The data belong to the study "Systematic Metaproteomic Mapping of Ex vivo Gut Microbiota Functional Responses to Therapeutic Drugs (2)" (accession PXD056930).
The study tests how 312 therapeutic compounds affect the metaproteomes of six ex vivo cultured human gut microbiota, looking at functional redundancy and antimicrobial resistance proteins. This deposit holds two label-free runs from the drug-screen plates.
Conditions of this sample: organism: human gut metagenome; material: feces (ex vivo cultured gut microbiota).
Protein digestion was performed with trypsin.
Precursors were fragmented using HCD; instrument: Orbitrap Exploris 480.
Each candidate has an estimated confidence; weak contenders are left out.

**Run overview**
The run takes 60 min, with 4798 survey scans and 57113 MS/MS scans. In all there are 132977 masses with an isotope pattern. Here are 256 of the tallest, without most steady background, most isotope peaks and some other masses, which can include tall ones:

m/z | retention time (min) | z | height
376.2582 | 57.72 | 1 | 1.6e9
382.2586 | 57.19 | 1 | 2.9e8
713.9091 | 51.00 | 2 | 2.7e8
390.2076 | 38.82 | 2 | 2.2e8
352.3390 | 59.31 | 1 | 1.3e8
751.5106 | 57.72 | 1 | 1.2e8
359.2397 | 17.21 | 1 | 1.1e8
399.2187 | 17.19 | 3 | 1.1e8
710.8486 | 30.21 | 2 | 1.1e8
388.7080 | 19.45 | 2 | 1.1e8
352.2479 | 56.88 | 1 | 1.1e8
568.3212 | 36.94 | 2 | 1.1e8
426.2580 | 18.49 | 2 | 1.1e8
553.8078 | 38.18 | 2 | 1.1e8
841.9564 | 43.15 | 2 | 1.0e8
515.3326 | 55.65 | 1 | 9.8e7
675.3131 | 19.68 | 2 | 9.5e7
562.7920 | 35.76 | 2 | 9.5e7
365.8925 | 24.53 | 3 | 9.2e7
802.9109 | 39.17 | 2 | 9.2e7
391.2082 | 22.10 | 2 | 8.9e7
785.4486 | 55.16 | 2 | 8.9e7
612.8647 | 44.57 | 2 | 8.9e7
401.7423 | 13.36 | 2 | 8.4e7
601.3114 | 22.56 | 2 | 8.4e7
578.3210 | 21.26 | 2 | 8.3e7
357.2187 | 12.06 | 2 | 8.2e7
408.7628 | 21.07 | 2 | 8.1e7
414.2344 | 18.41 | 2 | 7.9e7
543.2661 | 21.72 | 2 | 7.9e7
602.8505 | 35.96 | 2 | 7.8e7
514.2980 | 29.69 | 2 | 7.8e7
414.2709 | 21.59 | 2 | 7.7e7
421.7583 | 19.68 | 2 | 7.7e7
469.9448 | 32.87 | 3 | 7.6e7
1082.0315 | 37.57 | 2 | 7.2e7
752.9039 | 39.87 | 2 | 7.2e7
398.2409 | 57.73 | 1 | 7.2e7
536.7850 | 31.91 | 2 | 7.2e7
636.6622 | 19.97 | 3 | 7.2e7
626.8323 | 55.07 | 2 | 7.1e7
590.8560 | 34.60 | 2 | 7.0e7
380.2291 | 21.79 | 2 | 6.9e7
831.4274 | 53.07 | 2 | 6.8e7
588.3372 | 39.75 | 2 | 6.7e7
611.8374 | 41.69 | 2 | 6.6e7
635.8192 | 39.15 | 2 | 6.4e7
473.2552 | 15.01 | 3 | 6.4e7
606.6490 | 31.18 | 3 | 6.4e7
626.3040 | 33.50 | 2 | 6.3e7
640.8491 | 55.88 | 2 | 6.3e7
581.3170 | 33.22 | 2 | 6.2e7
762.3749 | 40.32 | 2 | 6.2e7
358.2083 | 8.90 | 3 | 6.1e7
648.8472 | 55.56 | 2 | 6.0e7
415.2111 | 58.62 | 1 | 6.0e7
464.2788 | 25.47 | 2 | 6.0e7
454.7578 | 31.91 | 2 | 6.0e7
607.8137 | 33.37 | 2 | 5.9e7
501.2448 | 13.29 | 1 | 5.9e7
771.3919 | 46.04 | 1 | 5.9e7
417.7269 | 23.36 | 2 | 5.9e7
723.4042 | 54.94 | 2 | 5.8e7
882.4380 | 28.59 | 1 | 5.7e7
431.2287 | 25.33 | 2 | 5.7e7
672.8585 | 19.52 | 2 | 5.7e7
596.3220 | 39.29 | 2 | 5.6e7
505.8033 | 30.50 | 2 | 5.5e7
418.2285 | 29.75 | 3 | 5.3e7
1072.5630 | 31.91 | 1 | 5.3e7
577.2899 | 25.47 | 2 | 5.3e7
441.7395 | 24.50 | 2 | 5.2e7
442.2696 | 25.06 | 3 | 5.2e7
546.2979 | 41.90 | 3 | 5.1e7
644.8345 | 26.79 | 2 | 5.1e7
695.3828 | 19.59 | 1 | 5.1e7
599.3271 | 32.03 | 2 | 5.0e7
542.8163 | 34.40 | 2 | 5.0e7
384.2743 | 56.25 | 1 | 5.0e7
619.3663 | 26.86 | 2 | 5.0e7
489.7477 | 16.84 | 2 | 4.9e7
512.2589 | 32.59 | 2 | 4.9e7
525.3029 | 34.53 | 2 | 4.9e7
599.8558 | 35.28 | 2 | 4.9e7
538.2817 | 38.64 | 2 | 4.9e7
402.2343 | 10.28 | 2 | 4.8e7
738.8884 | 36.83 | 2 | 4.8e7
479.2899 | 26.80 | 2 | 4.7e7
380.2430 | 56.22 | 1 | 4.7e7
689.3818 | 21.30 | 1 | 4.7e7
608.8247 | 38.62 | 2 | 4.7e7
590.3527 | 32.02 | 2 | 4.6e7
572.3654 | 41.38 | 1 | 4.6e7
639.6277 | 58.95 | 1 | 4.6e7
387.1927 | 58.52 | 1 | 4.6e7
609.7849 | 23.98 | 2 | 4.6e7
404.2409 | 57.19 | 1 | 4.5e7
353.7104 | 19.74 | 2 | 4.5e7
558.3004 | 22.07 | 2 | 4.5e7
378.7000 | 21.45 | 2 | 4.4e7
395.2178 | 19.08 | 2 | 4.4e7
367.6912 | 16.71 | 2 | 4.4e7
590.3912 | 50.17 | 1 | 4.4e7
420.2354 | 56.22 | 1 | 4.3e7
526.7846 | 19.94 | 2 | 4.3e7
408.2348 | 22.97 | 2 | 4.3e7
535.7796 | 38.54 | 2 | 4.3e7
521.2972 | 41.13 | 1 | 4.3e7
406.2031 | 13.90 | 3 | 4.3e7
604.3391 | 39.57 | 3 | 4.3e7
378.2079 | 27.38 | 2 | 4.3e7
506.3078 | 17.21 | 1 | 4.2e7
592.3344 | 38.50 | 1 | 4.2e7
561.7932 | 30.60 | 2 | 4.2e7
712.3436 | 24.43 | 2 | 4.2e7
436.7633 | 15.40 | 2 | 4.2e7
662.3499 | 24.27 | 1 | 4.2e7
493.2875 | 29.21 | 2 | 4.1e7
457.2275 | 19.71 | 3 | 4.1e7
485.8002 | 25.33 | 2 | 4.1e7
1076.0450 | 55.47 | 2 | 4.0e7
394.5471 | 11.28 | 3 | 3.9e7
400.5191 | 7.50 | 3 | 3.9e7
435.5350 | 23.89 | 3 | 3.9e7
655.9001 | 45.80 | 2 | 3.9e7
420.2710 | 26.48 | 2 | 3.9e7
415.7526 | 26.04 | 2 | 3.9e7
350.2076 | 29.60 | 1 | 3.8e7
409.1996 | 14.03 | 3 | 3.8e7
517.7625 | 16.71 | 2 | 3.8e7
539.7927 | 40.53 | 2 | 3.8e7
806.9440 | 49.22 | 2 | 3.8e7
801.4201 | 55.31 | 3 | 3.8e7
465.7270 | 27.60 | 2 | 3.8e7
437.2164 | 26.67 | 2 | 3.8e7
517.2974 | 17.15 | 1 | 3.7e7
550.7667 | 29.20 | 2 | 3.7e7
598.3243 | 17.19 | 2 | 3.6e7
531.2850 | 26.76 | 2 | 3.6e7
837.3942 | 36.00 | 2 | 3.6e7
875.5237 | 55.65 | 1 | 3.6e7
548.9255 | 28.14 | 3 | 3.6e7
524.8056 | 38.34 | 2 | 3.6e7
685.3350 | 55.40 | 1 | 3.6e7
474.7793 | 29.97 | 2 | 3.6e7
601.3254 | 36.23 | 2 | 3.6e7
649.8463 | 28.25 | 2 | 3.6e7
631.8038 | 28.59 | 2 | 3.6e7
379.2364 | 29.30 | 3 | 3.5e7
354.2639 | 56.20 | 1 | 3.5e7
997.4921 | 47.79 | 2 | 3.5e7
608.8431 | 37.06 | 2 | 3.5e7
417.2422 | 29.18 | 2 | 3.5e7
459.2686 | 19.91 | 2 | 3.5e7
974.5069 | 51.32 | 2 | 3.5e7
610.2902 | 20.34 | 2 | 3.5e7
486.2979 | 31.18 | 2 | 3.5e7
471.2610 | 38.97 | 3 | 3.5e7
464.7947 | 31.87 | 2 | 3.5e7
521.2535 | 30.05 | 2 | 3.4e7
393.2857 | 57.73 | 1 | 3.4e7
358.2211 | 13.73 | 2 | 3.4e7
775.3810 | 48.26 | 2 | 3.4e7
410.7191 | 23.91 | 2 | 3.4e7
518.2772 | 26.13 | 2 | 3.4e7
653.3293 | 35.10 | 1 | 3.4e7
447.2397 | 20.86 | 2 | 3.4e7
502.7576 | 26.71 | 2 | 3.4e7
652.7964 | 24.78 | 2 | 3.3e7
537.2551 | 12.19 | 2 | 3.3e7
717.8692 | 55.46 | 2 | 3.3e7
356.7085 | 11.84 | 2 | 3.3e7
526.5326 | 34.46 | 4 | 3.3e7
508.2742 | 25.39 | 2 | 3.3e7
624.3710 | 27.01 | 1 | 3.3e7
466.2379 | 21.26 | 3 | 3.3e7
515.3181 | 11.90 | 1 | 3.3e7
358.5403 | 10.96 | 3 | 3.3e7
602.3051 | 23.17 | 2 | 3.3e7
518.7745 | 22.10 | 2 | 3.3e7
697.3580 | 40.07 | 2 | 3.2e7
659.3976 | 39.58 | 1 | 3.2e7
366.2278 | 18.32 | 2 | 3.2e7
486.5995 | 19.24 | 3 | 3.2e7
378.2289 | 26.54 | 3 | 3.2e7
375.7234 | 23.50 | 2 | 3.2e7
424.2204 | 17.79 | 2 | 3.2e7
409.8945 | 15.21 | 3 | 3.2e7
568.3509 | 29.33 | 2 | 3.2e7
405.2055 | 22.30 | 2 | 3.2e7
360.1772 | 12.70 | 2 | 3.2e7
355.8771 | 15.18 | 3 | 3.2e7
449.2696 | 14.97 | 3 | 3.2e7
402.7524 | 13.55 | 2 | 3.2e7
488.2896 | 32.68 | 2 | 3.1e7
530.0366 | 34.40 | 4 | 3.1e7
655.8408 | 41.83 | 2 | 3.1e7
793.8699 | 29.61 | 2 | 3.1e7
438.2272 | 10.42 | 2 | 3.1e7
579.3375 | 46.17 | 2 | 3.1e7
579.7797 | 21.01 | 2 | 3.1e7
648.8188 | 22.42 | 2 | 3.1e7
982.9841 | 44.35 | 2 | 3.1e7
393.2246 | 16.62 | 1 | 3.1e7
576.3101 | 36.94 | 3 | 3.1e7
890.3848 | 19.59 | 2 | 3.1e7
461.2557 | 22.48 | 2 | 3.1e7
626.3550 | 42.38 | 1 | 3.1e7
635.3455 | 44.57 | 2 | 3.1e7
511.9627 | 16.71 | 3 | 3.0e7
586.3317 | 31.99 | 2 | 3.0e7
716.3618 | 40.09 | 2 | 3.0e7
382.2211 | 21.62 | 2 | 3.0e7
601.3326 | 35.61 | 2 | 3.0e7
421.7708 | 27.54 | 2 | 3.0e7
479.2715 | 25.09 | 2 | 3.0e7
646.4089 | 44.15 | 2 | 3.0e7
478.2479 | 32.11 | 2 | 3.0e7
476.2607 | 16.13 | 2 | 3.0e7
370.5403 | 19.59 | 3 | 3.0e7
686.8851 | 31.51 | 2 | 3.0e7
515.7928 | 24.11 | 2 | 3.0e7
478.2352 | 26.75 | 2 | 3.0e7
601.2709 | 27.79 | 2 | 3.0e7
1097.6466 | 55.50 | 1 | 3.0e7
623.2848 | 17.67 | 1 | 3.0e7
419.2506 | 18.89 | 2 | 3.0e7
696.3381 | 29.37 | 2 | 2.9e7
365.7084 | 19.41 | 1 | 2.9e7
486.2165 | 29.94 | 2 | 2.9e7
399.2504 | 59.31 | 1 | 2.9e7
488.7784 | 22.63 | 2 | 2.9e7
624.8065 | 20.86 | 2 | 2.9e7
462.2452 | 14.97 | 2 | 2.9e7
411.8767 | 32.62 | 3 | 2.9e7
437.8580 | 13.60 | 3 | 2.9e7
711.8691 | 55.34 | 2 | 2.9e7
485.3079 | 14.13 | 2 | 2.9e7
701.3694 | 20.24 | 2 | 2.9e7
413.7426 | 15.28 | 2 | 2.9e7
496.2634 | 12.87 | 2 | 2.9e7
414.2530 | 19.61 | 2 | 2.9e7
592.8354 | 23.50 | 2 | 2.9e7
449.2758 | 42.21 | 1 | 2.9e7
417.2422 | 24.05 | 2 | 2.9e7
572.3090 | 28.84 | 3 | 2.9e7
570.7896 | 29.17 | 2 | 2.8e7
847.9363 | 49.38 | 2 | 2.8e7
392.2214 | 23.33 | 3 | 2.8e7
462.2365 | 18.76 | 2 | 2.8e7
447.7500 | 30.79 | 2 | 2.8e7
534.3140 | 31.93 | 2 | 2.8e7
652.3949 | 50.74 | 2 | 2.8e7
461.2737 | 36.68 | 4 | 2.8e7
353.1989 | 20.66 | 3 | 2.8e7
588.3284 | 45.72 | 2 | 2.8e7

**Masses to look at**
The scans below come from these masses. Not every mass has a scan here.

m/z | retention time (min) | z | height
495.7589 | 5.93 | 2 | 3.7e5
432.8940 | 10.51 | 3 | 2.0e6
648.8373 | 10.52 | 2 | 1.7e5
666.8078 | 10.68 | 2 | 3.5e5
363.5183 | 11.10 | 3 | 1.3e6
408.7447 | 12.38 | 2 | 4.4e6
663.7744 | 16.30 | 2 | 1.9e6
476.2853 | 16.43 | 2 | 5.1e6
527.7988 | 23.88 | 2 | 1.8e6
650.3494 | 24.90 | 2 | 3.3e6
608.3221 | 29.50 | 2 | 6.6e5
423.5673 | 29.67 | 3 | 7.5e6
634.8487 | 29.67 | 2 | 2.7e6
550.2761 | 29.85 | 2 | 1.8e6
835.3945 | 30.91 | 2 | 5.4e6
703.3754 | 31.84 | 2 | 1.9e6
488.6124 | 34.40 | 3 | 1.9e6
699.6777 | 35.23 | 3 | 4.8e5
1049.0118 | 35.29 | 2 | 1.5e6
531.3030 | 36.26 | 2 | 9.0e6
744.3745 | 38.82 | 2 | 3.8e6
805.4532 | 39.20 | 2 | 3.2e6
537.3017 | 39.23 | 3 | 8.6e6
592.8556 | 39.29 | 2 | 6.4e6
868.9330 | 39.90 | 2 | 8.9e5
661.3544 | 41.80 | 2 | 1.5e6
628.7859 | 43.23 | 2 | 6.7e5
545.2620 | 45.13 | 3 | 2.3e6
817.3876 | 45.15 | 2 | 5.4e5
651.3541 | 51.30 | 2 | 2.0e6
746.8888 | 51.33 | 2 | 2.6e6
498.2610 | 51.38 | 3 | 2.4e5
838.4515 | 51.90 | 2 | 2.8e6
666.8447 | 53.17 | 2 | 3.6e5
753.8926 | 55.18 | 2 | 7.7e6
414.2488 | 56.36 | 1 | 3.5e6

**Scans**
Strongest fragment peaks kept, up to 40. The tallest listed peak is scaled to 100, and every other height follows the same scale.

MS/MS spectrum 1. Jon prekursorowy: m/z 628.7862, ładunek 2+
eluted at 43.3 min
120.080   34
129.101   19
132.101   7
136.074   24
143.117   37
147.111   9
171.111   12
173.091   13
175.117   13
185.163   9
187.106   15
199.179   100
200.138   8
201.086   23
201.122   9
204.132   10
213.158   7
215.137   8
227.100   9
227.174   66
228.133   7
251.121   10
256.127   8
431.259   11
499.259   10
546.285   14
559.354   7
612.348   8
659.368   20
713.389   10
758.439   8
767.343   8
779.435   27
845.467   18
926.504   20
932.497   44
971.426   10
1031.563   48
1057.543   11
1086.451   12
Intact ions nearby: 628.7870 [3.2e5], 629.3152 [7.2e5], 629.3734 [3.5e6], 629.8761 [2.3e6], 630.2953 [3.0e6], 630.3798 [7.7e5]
Proposed peptide: GLDGFENWYR (75%)
Annotation:
- 143.117: a2
- 120.080: F immonium
- 136.074: Y immonium
- 175.117: y1
- 1086.451: y8
- 171.111: b2
- 971.426: y7
- 767.343: y5

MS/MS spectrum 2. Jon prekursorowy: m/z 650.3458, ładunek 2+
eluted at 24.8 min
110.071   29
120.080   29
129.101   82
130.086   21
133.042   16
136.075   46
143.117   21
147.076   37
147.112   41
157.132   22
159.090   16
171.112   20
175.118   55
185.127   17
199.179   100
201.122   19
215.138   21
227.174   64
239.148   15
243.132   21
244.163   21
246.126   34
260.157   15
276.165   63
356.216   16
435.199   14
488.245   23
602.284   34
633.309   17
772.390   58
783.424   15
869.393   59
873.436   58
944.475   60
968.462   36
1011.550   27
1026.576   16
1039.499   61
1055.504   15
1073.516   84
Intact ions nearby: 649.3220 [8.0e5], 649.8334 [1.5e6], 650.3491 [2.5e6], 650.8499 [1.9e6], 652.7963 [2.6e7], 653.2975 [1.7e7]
Proposed peptide: ILEATGINPDTR (99%)
Annotation:
- 199.179: a2
- 1073.516: y10
- 227.174: b2
- 276.165: y2
- 944.475: y9
- 772.390: y7
- 873.436: y8
- 175.118: y1
- 602.284: y5
- 488.245: y4
- 243.132: int LE
- 143.117: int GI-CO
- 215.138: int LE-CO
- 171.112: int GI
- 356.216: b3
- 1055.504: y10-H2O

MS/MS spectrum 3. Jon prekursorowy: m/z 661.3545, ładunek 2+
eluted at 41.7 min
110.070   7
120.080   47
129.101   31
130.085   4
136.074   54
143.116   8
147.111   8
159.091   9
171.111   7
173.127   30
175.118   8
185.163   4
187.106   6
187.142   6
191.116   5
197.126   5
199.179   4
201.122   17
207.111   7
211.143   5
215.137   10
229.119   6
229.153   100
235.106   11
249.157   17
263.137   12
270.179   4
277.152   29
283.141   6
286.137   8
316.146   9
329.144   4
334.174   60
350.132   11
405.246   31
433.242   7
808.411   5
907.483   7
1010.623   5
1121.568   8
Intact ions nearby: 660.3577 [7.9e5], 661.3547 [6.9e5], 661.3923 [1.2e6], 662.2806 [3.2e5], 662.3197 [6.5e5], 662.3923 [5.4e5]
Proposed peptide: SIDVVNELGFTK (85%)
Annotation:
- 120.080: F immonium
- 129.101: y1-H2O
- 173.127: a2
- 201.122: b2
- 316.146: b3
- 1121.568: y10
- 147.111: y1
- 907.483: y8
- 808.411: y7
- 130.085: y1-NH3

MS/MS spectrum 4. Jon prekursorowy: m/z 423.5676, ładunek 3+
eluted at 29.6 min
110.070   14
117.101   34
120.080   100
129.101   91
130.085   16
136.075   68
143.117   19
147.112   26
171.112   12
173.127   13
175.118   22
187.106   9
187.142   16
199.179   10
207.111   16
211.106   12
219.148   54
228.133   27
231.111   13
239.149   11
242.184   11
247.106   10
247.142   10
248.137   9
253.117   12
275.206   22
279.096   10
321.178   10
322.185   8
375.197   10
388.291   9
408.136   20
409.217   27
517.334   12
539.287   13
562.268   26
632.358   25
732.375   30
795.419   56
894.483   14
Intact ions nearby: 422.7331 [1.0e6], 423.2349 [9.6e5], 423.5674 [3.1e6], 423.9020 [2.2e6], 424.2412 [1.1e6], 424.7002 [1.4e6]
Proposed peptide: VQFVYDELKK (99%)
Annotation:
- 120.080: F immonium
- 129.101: y1-H2O
- 136.075: Y immonium
- 795.419: y6
- 219.148: int FV-CO
- 228.133: b2
- 147.112: y1
- 632.358: y5
- 275.206: y2
- 408.136: int YDE
- 130.085: y1-NH3
- 894.483: y7
- 211.106: b2-NH3
- 517.334: y4
- 242.184: int LK
- 279.096: int YD
- 247.142: int FV
- 375.197: b3
- 388.291: y3

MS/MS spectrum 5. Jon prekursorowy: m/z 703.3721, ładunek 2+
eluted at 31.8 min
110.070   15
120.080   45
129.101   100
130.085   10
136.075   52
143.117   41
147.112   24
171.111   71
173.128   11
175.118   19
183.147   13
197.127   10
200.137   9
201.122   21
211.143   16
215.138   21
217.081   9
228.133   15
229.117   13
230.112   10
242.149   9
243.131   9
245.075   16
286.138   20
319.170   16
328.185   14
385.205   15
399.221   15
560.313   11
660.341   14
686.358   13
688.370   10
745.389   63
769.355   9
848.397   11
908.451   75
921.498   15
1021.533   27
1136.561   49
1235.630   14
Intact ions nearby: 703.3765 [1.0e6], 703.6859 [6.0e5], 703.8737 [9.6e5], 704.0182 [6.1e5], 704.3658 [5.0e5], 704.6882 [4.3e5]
Proposed peptide: VAVDLYGQQIGSR (99%)
Annotation:
- 908.451: y8
- 171.111: b2
- 745.389: y7
- 136.075: Y immonium
- 1136.561: y10
- 143.117: a2
- 1021.533: y9
- 201.122: int DL-CO
- 286.138: int AVD
- 175.118: y1
- 319.170: y3
- 385.205: b4
- 399.221: int AVDL
- 328.185: int VDL
- 1235.630: y11
- 229.117: int DL
- 560.313: y5
- 688.370: y6
- 242.149: int QI

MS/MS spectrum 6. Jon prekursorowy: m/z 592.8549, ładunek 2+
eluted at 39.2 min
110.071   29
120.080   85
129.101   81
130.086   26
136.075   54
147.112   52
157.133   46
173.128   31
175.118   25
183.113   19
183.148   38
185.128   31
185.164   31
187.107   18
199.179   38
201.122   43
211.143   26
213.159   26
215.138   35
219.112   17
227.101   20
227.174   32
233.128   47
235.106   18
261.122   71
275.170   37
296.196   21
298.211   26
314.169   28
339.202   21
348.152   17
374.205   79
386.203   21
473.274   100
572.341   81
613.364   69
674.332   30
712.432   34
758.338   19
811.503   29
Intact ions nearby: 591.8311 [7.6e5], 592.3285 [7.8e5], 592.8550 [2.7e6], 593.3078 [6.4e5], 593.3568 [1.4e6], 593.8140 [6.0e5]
Proposed peptide: unassigned

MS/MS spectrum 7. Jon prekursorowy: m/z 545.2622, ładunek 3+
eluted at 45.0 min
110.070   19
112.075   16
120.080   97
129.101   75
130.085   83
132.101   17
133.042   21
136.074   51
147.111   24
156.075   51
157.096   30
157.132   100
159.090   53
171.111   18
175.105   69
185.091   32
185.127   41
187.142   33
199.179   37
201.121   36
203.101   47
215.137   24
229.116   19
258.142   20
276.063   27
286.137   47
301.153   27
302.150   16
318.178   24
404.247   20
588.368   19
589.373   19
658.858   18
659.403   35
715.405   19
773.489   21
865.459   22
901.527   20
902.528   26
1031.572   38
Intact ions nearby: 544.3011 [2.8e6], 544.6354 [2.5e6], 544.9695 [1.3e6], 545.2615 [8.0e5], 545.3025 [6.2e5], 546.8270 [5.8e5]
Proposed peptide: unidentified

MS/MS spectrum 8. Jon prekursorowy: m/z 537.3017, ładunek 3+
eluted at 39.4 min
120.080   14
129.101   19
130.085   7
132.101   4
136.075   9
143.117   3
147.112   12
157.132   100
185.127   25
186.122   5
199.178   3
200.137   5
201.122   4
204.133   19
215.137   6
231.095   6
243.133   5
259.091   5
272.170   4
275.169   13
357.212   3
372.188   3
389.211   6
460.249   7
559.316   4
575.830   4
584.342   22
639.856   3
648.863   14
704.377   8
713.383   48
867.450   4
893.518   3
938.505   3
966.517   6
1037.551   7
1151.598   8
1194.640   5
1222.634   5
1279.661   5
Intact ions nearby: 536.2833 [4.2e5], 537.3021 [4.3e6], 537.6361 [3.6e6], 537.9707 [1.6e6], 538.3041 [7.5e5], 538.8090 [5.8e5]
Proposed peptide: AIEEPLREIVANAGK (99%)
Annotation:
- 157.132: a2
- 713.383: y13²⁺
- 185.127: b2
- 584.342: y11²⁺
- 204.133: y2
- 129.101: y1-H2O
- 648.863: y12²⁺
- 275.169: y3
- 147.112: y1
- 704.377: y13-H2O²⁺
- 460.249: y5
- 130.085: y1-NH3
- 215.137: int IE-CO
- 231.095: int EE-CO
- 389.211: y4
- 186.122: y2-H2O
- 243.133: int IE
- 259.091: int EE
- 559.316: y6
- 639.856: y12-H2O²⁺
- 372.188: y4-NH3

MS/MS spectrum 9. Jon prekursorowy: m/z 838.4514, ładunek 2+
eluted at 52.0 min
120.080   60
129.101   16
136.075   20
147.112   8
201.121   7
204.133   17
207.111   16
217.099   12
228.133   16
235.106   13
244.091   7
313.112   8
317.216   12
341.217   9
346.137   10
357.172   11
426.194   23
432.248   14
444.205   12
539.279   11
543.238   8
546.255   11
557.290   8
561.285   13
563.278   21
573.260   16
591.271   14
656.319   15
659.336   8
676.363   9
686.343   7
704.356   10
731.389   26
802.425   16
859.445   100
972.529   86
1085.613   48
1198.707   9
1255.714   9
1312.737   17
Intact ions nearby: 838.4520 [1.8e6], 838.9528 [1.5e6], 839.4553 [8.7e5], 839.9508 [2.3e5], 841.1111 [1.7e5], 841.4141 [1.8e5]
Proposed peptide: FSEGGLIIGAGLEDLGK (99%)
Annotation:
- 859.445: y9
- 972.529: y10
- 120.080: F immonium
- 1085.613: y11
- 731.389: y7
- 563.278: a6
- 1312.737: y14
- 204.133: y2
- 207.111: a2
- 129.101: y1-H2O
- 228.133: int GGL
- 573.260: b6-H2O
- 802.425: y8
- 591.271: b6
- 235.106: b2
- 561.285: y5
- 317.216: y3
- 357.172: int EGGL
- 704.356: b7
- 346.137: b3-H2O
- 341.217: int GGLI
- 1255.714: y13
- 676.363: a7
- 147.112: y1
- 686.343: b7-H2O
- 244.091: int EGG

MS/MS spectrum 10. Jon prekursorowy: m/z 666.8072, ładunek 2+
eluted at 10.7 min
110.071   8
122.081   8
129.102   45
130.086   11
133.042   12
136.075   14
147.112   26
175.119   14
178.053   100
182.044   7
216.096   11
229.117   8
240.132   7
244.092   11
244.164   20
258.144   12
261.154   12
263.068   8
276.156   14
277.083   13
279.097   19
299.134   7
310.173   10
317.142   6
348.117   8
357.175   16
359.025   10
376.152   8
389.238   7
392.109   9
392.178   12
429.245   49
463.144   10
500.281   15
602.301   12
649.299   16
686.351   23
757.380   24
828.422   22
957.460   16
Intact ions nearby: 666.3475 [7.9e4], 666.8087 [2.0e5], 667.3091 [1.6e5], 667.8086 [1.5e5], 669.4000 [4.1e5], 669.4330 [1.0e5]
Proposed peptide: IDM(ox)EAAGEAPANK (99%)
Annotation:
- 429.245: y4
- 129.102: y1-H2O
- 147.112: y1
- 757.380: y8
- 686.351: y7
- 828.422: y9
- 957.460: y10
- 500.281: y5
- 261.154: y2
- 130.086: y1-NH3
- 463.144: int DM(ox)EA
- 392.109: int DM(ox)E
- 376.152: b3
- 229.117: b2
- 240.132: int APA

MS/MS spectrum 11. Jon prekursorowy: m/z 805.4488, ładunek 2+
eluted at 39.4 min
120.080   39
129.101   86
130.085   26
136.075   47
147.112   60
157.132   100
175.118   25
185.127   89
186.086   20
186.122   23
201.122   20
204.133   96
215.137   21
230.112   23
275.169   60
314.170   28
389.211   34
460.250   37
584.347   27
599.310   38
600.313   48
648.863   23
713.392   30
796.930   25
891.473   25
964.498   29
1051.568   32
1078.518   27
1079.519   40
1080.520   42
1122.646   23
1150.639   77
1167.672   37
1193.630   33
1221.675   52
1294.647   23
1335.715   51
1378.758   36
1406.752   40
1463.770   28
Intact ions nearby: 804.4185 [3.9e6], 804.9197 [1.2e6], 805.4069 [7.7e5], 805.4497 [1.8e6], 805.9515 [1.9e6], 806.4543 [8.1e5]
Same neutral mass as scan 8, in a different charge state and at about the same time. Recurring here: scan 8's b2, y1, y2, y3, y4, y5, y11²⁺ and y12²⁺.
Proposed peptide: AIEEPLREIVANAGK (99%)
Annotation:
- 157.132: a2
- 204.133: y2
- 185.127: b2
- 129.101: y1-H2O
- 1150.639: b10
- 147.112: y1
- 275.169: y3
- 1221.675: b11
- 1335.715: b12
- 1406.752: b13
- 460.250: y5
- 1167.672: y11
- 1378.758: a13
- 389.211: y4
- 1051.568: b9
- 1463.770: b14
- 314.170: b3
- 584.347: y11²⁺
- 130.085: y1-NH3
- 796.930: precursor-NH3²⁺
- 648.863: y12²⁺
- 186.122: y2-H2O
- 1122.646: a10
- 186.086: int AN

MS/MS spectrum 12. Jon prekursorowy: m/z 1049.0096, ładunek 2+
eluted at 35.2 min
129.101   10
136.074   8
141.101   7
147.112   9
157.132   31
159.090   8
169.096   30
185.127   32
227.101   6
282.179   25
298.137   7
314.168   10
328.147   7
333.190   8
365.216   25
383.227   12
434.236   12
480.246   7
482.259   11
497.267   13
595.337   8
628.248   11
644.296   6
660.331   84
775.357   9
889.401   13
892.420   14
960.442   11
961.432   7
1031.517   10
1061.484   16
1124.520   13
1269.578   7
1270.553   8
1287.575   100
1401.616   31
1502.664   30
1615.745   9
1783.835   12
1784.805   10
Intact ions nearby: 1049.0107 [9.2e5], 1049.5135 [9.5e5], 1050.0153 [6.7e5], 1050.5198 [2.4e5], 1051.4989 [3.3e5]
Proposed peptide: AIEPALTNPETANDPETWK (99%)
Annotation:
- 1287.575: y11
- 660.331: y5
- 185.127: b2
- 157.132: a2
- 1401.616: y12
- 169.096: int PA
- 1502.664: y13
- 282.179: int PAL
- 1061.484: y9
- 892.420: y16²⁺
- 889.401: y7
- 497.267: int PALTN
- 383.227: int PALT
- 434.236: y3
- 1783.835: y16
- 960.442: y8
- 628.248: int PETAND
- 482.259: b5
- 129.101: y1-H2O
- 314.168: b3
- 147.112: y1
- 1615.745: y14
- 775.357: y6
- 595.337: b6
- 333.190: y2
- 159.090: W immonium
- 1270.553: y11-NH3
- 141.101: int PA-CO
- 298.137: int EPA
- 328.147: int PET
- 644.296: y11²⁺
- 227.101: int EP

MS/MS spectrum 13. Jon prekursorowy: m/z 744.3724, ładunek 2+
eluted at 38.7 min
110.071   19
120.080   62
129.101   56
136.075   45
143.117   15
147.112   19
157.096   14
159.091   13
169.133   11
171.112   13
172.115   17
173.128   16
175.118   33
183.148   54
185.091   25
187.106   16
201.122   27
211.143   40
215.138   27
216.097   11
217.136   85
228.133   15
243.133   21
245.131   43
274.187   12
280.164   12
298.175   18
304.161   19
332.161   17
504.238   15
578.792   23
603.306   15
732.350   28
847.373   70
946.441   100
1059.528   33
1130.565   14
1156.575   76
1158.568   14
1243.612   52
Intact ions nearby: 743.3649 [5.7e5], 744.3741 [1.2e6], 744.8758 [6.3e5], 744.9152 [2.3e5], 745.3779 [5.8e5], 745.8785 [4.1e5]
Proposed peptide: MLSPIVDEVAEER (99%)
Annotation:
- 946.441: y8
- 217.136: a2
- 1156.575: y10
- 847.373: y7
- 183.148: int PI-CO
- 1243.612: y11
- 245.131: b2
- 211.143: int PI
- 1059.528: y9
- 175.118: y1
- 732.350: y6
- 201.122: int LS
- 185.091: int SP
- 578.792: y10²⁺
- 304.161: y2
- 298.175: int LSP
- 332.161: b3
- 173.128: int LS-CO
- 504.238: y4
- 603.306: y5
- 143.117: int VA-CO
- 157.096: int SP-CO
- 171.112: int VA
- 280.164: int LSP-H2O

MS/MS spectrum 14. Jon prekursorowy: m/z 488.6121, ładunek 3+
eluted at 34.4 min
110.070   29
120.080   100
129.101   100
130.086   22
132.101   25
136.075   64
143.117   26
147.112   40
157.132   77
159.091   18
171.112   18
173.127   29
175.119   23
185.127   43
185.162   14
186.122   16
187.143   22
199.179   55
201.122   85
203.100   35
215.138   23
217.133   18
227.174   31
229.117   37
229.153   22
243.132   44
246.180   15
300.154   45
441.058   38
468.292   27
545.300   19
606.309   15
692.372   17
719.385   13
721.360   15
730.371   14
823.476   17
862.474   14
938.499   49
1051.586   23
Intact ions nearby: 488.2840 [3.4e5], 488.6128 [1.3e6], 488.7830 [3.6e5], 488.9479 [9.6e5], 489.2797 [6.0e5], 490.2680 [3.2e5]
Proposed peptide: IADIIDANAVHLAK (99%)
Annotation:
- 129.101: y1-H2O
- 201.122: y2-NH3
- 157.132: a2
- 938.499: y9
- 300.154: b3
- 185.127: b2
- 147.112: y1
- 110.070: H immonium
- 468.292: y4
- 1051.586: y10
- 130.086: y1-NH3
- 823.476: y8

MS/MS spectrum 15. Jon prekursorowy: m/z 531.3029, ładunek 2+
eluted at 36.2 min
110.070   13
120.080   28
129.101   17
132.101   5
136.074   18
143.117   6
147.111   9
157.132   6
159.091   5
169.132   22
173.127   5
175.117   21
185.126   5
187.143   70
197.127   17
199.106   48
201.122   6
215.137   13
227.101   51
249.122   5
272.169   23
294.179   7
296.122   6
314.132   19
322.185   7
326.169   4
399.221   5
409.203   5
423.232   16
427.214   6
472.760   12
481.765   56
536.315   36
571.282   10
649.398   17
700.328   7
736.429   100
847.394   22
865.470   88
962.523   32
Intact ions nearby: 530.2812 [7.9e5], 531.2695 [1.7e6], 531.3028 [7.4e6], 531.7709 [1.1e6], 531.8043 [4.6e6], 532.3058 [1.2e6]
Proposed peptide: VPESIITFR (99%)
Annotation:
- 736.429: y6
- 865.470: y7
- 187.143: int IT-CO
- 481.765: y8²⁺
- 227.101: int PE
- 199.106: int PE-CO
- 536.315: y4
- 962.523: y8
- 120.080: F immonium
- 169.132: a2
- 175.117: y1
- 314.132: int PES
- 649.398: y5
- 197.127: b2
- 423.232: y3
- 215.137: int IT
- 472.760: y8-H2O²⁺
- 322.185: y2
- 201.122: int SI
- 427.214: int PESI
- 296.122: int PES-H2O
- 249.122: int TF
- 173.127: int SI-CO
- 326.169: b3

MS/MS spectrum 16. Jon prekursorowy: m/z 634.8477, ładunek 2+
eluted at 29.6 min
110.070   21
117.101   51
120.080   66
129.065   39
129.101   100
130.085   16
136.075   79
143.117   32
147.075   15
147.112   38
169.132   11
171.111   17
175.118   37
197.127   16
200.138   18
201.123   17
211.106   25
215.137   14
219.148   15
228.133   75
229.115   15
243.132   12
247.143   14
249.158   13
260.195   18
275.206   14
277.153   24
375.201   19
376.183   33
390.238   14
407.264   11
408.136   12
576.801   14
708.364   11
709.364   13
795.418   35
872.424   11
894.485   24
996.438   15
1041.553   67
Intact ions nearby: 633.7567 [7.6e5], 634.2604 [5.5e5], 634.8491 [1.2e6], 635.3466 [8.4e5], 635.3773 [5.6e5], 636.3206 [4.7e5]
Same neutral mass as scan 4, in a different charge state and at about the same time. Recurring here: that scan's b2, b3, y1, y2, y6 and y7.
Proposed peptide: VQFVYDELKK (99%)
Annotation:
- 129.101: y1-H2O
- 136.075: Y immonium
- 228.133: b2
- 1041.553: y8
- 120.080: F immonium
- 147.112: y1
- 795.418: y6
- 211.106: b2-NH3
- 894.485: y7
- 375.201: b3
- 200.138: a2
- 130.085: y1-NH3
- 219.148: int FV-CO
- 275.206: y2
- 215.137: int EL-CO
- 576.801: y9-NH3²⁺
- 247.143: int FV
- 243.132: int EL
- 408.136: int YDE

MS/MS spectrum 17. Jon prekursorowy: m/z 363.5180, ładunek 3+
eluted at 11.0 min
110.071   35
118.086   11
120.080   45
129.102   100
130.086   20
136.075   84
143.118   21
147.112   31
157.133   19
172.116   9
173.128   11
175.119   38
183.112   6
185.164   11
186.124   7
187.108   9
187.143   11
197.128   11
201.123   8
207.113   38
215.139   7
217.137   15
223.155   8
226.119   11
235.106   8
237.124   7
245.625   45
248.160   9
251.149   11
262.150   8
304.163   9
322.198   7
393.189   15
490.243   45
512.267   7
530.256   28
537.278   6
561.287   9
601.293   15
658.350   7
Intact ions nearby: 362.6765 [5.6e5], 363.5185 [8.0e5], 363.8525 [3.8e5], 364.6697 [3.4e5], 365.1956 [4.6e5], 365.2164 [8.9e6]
Proposed peptide: MIDKAPEER (80%)
Annotation:
- 175.119: y1
- 530.256: y4
- 601.293: y5
- 217.137: a2
- 304.163: y2

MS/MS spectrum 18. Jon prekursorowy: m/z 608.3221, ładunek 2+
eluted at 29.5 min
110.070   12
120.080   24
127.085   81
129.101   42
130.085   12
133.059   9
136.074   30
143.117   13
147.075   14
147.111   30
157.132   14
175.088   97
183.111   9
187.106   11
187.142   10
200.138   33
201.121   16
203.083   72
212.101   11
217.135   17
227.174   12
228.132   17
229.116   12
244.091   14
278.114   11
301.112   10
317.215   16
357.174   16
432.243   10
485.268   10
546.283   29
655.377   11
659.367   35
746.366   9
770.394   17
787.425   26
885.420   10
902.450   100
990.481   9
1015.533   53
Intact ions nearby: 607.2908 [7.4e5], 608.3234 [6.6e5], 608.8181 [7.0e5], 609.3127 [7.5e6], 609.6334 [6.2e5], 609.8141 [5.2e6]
Proposed peptide: unidentified

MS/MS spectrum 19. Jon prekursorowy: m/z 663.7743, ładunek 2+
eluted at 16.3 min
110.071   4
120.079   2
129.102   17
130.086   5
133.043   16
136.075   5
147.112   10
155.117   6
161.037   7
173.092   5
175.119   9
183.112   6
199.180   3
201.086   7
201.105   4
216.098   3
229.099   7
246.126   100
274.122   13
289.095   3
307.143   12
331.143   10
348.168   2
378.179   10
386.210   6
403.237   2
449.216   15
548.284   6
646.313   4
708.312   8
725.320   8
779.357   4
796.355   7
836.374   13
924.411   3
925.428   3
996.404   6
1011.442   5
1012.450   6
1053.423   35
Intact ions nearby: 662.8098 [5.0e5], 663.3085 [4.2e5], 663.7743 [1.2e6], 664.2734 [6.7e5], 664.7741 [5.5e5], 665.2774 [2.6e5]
Proposed peptide: C(cam)IGC(cam)GAC(cam)VAAC(cam)K (99%)
Annotation:
- 246.126: a2
- 1053.423: y10
- 129.102: y1-H2O
- 133.043: a1
- 449.216: y4
- 274.122: b2
- 836.374: y8
- 307.143: y2
- 331.143: b3
- 378.179: y3
- 147.112: y1
- 708.312: y6
- 996.404: y9
- 548.284: y5
- 130.086: y1-NH3
- 779.357: y7
- 289.095: int C(cam)GA

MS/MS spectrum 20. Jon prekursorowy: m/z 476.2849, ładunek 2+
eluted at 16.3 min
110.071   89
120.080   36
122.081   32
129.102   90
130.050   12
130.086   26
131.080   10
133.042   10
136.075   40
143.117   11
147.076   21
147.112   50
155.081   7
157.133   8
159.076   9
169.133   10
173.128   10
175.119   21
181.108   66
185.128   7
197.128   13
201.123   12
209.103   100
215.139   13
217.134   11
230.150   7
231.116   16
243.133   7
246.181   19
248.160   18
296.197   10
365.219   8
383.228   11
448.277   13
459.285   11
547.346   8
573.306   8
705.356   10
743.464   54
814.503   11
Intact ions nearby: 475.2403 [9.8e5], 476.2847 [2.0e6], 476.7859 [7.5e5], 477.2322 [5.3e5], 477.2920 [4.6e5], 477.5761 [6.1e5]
Proposed peptide: HAPVVSLTK (99%)
Annotation:
- 209.103: b2
- 129.102: y1-H2O
- 110.071: H immonium
- 181.108: a2
- 743.464: y7
- 147.112: y1
- 130.086: y1-NH3
- 248.160: y2
- 197.128: int PV
- 448.277: y4
- 215.139: int LT
- 201.123: int SL
- 383.228: int PVVS
- 814.503: y8
- 169.133: int PV-CO
- 173.128: int SL-CO
- 296.197: int PVV
- 547.346: y5
- 230.150: y2-H2O

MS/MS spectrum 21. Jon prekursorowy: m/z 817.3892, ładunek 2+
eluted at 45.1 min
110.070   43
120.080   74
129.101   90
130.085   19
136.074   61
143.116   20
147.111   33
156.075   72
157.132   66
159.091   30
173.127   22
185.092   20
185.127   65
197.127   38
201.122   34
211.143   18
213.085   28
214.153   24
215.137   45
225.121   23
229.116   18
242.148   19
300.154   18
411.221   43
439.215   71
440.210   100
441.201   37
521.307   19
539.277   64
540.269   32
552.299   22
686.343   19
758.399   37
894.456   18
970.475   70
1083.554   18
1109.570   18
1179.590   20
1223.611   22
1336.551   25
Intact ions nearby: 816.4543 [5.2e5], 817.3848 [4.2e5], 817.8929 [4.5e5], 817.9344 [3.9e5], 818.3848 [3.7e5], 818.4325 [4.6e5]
Proposed peptide: ALIDC(cam)MQEFEKLH (25%)
Annotation:
- 120.080: F immonium
- 156.075: y1
- 157.132: a2
- 185.127: b2
- 110.070: H immonium
- 1336.551: y10

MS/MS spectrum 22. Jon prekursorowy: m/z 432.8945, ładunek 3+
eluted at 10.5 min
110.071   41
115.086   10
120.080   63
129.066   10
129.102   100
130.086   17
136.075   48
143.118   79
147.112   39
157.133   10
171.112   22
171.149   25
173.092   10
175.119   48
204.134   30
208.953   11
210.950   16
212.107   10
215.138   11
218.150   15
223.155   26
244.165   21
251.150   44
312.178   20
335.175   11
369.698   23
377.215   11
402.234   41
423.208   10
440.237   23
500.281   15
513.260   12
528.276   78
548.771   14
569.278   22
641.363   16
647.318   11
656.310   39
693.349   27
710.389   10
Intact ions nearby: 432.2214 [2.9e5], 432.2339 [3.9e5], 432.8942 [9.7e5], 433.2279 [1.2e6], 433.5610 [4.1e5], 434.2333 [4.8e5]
Proposed peptide: LREEISEQHR (99%)
Annotation:
- 528.276: b4
- 175.119: y1
- 110.071: H immonium
- 656.310: y5
- 440.237: y3
- 569.278: y4
- 312.178: y2
- 641.363: b5
- 500.281: a4
- 423.208: y3-NH3
- 710.389: b6-H2O
- 212.107: y3-NH3²⁺

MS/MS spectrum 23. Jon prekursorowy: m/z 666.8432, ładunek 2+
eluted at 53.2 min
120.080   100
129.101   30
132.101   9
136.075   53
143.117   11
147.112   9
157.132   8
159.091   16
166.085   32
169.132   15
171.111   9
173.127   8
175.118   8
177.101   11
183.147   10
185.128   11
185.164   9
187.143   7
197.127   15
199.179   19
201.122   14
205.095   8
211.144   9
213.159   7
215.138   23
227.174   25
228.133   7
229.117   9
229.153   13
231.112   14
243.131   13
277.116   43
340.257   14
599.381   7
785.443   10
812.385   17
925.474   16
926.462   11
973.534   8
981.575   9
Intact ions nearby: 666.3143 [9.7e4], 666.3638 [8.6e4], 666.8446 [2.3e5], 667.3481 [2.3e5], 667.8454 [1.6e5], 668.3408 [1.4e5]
Proposed peptide: KSTGFYQLIEF (60%)
Annotation:
- 120.080: F immonium
- 136.075: Y immonium
- 277.116: y2-H2O
- 166.085: y1
- 812.385: b7
- 925.474: b8

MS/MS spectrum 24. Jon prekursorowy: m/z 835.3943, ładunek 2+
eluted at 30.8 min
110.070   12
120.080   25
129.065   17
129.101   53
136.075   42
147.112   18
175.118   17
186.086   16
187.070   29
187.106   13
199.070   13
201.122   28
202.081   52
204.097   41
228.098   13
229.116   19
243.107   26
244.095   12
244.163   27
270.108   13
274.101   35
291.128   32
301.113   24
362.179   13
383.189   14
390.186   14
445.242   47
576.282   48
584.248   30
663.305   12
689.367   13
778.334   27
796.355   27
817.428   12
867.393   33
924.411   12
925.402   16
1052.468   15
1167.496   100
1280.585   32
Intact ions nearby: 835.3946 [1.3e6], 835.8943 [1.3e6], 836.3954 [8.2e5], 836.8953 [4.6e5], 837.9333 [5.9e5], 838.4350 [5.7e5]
Proposed peptide: GANFDKYAGQDIVSNA (99%)
Annotation:
- 1167.496: b11
- 202.081: int SN
- 136.075: Y immonium
- 204.097: y2
- 274.101: y3-NH3
- 867.393: b8
- 291.128: y3
- 1280.585: b12
- 584.248: b11²⁺
- 187.070: y2-NH3
- 201.122: int DI-CO
- 796.355: b7
- 243.107: b3
- 120.080: F immonium
- 301.113: int GQD
- 229.116: int DI
- 129.065: b2
- 186.086: y2-H2O
- 1052.468: b10
- 187.106: int VS
- 924.411: b9

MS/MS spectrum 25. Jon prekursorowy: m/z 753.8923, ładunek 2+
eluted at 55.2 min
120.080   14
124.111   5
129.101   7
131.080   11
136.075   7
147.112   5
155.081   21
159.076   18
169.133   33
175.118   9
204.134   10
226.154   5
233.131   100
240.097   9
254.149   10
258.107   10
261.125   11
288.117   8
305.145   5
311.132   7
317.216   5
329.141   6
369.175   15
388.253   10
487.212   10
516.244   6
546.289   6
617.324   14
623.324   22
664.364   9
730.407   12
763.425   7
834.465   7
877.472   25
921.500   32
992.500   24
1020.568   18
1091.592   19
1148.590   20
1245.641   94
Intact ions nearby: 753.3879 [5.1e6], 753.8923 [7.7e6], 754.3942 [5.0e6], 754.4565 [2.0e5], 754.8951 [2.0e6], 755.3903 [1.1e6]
Proposed peptide: SAEQAVSAVFEALGK (99%)
Annotation:
- 921.500: y9
- 1091.592: y11
- 1020.568: y10
- 159.076: b2
- 120.080: F immonium
- 131.080: a2
- 487.212: b5
- 204.134: y2
- 388.253: y4
- 664.364: y6
- 288.117: b3
- 834.465: y8
- 763.425: y7
- 311.132: int AEQ-H2O
- 129.101: y1-H2O
- 329.141: int AEQ
- 147.112: y1
- 317.216: y3

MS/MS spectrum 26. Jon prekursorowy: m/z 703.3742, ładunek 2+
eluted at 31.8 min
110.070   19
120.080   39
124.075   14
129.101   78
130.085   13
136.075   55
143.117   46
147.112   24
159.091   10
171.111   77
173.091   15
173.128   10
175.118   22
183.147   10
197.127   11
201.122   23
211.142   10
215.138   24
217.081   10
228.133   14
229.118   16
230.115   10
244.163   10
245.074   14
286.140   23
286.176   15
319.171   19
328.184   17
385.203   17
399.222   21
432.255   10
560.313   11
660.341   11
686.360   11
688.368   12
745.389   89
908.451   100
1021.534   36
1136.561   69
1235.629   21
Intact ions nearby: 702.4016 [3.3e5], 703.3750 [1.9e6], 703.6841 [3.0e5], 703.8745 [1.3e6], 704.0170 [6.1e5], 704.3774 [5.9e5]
The same precursor as scan 5 and at about the same time. Shared peaks include scan 5's y3, y5, y6, y7, y8, y9, y10 and y11.
Proposed peptide: VAVDLYGQQIGSR (99%)
Annotation:
- 908.451: y8
- 745.389: y7
- 171.111: b2
- 1136.561: y10
- 136.075: Y immonium
- 143.117: a2
- 1021.534: y9
- 201.122: int DL-CO
- 286.140: int AVD
- 175.118: y1
- 1235.629: y11
- 399.222: int AVDL
- 319.171: y3
- 328.184: int VDL
- 385.203: b4
- 229.118: int DL
- 688.368: y6
- 560.313: y5
- 432.255: y4

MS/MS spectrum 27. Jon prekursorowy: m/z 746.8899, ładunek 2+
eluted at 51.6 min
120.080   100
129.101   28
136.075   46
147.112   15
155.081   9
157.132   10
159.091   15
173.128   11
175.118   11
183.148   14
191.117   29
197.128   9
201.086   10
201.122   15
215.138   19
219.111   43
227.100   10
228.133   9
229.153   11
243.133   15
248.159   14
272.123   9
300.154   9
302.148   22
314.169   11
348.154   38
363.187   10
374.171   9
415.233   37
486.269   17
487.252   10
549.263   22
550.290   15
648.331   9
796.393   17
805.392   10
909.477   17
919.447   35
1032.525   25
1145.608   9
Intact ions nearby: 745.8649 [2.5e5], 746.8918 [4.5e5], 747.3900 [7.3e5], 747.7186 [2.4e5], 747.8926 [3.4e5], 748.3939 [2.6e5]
Proposed peptide: FAELLGDVVWDTK (99%)
Annotation:
- 120.080: F immonium
- 219.111: b2
- 348.154: b3
- 919.447: y8
- 191.117: a2
- 129.101: y1-H2O
- 1032.525: y9
- 549.263: y4
- 215.138: int EL-CO
- 147.112: y1
- 243.133: int EL
- 159.091: W immonium
- 248.159: y2
- 314.169: int AEL
- 201.086: int AE
- 363.187: y3
- 648.331: y5
- 272.123: int GDV
- 1145.608: y10

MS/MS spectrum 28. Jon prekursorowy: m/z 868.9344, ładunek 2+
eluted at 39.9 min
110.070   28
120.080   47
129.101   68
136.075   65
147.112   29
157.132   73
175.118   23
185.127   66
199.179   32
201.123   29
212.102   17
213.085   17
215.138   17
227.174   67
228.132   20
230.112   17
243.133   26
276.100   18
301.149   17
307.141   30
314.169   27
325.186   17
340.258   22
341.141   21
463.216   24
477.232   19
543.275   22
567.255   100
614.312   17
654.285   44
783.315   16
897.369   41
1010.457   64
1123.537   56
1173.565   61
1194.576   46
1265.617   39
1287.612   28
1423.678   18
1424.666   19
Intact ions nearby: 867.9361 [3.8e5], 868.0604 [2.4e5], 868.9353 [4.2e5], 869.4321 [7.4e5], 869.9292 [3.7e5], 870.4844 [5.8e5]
Proposed peptide: ALESAAALLNESPYC(cam)K (99%)
Annotation:
- 567.255: y4
- 157.132: a2
- 129.101: y1-H2O
- 227.174: int LL
- 185.127: b2
- 136.075: Y immonium
- 1010.457: y8
- 1123.537: y9
- 1194.576: y10
- 654.285: y5
- 897.369: y7
- 1265.617: y11
- 199.179: int LL-CO
- 307.141: y2
- 147.112: y1
- 314.169: b3
- 243.133: int LE
- 543.275: b6
- 228.132: int LN
- 1423.678: y13
- 215.138: int LE-CO
- 230.112: int SAA
- 614.312: b7
- 301.149: int SAAA
- 212.102: int SAA-H2O

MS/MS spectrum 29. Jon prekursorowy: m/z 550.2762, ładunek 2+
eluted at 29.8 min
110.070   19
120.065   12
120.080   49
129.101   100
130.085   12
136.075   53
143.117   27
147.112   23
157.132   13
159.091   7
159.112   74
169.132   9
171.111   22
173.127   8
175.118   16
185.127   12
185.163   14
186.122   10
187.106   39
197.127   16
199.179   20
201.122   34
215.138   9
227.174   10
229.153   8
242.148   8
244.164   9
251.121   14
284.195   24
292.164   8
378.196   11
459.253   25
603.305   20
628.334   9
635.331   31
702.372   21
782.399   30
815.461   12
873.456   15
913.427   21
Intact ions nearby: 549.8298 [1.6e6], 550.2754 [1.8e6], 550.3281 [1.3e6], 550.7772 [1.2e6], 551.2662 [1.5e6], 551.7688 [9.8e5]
Proposed peptide: SVMFGSLSGSK (99%)
Annotation:
- 129.101: y1-H2O
- 159.112: a2
- 120.080: F immonium
- 187.106: b2
- 635.331: y7
- 782.399: y8
- 147.112: y1
- 130.085: y1-NH3
- 378.196: y4

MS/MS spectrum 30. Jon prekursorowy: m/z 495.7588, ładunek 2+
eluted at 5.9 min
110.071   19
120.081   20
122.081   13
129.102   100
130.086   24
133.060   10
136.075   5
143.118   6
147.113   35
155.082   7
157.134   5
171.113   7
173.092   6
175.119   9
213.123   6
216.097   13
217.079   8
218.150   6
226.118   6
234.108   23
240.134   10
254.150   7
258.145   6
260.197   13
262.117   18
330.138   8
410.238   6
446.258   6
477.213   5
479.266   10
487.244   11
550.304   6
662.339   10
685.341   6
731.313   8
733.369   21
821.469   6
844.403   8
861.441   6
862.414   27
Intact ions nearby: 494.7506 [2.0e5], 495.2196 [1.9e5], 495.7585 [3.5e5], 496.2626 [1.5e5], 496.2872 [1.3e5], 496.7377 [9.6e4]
Proposed peptide: KEASEGELK (99%)
Annotation:
- 129.102: y1-H2O
- 147.113: y1
- 862.414: y8
- 130.086: y1-NH3
- 733.369: y7
- 260.197: y2
- 487.244: precursor-NH3²⁺
- 662.339: y6
- 240.134: b2-H2O
- 731.313: b7
- 844.403: b8
- 258.145: b2
- 446.258: y4

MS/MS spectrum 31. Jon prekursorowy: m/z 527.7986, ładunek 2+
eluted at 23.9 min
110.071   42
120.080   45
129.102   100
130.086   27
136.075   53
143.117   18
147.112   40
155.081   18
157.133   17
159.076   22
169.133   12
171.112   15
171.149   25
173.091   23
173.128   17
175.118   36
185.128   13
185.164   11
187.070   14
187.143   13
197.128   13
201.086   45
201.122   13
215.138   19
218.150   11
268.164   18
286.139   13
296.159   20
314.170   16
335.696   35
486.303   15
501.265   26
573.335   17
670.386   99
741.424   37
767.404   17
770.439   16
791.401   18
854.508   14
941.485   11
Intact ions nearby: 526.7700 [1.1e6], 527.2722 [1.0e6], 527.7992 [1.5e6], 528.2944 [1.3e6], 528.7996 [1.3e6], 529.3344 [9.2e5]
Proposed peptide: EAIAPGVIER (99%)
Annotation:
- 670.386: y6
- 201.086: b2
- 741.424: y7
- 175.118: y1
- 335.696: y6²⁺
- 173.091: a2
- 296.159: b3-H2O
- 573.335: y5
- 314.170: b3
- 854.508: y8

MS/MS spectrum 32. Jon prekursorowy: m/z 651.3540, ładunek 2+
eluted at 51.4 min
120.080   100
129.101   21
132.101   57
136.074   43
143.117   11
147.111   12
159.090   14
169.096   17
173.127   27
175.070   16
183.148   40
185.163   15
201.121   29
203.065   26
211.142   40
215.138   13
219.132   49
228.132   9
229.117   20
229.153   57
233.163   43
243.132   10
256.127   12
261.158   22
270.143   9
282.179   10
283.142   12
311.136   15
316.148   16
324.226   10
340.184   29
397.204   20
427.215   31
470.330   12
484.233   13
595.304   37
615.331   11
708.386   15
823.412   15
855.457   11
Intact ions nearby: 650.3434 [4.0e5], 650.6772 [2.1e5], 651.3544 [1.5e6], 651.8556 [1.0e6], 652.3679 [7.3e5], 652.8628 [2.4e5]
Proposed peptide: IFPIESPAIDSI (90%)
Annotation:
- 120.080: F immonium
- 132.101: y1
- 219.132: y2
- 233.163: a2
- 595.304: int PIESPA
- 427.215: int PIES
- 340.184: int PIE
- 201.121: y2-H2O
- 261.158: b2
- 397.204: int PAID
- 316.148: y3-H2O
- 484.233: int PAIDS
- 256.127: int SPA
- 615.331: y6
- 855.457: b8
- 282.179: int PAI

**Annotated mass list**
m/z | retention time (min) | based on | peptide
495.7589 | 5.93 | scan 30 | KEASEGELK
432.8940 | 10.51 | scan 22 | LREEISEQHR
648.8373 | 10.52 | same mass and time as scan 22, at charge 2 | LREEISEQHR
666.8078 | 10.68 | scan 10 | IDM(ox)EAAGEAPANK
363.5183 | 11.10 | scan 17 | MIDKAPEER (uncertain)
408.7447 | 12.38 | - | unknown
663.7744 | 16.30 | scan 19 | C(cam)IGC(cam)GAC(cam)VAAC(cam)K
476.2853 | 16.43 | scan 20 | HAPVVSLTK
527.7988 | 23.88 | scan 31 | EAIAPGVIER
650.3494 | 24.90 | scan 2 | ILEATGINPDTR
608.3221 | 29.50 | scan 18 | unknown
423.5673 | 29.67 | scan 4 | VQFVYDELKK
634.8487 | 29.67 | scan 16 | VQFVYDELKK
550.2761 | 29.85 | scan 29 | SVMFGSLSGSK
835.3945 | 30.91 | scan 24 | GANFDKYAGQDIVSNA
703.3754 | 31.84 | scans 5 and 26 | VAVDLYGQQIGSR
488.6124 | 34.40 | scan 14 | IADIIDANAVHLAK
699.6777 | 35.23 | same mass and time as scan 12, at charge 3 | AIEPALTNPETANDPETWK
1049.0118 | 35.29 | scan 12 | AIEPALTNPETANDPETWK
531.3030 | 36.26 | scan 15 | VPESIITFR
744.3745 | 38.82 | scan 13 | MLSPIVDEVAEER
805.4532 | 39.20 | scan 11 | AIEEPLREIVANAGK
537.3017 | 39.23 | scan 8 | AIEEPLREIVANAGK
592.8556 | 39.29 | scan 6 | unknown
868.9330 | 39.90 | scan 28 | ALESAAALLNESPYC(cam)K
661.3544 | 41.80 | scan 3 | SIDVVNELGFTK
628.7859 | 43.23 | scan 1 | GLDGFENWYR (uncertain)
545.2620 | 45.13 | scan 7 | unknown
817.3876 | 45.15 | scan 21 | ALIDC(cam)MQEFEKLH (only a guess)
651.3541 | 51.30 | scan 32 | IFPIESPAIDSI
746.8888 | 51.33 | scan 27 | FAELLGDVVWDTK
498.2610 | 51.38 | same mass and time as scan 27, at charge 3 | FAELLGDVVWDTK
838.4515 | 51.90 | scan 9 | FSEGGLIIGAGLEDLGK
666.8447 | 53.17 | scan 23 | KSTGFYQLIEF (uncertain)
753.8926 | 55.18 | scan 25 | SAEQAVSAVFEALGK
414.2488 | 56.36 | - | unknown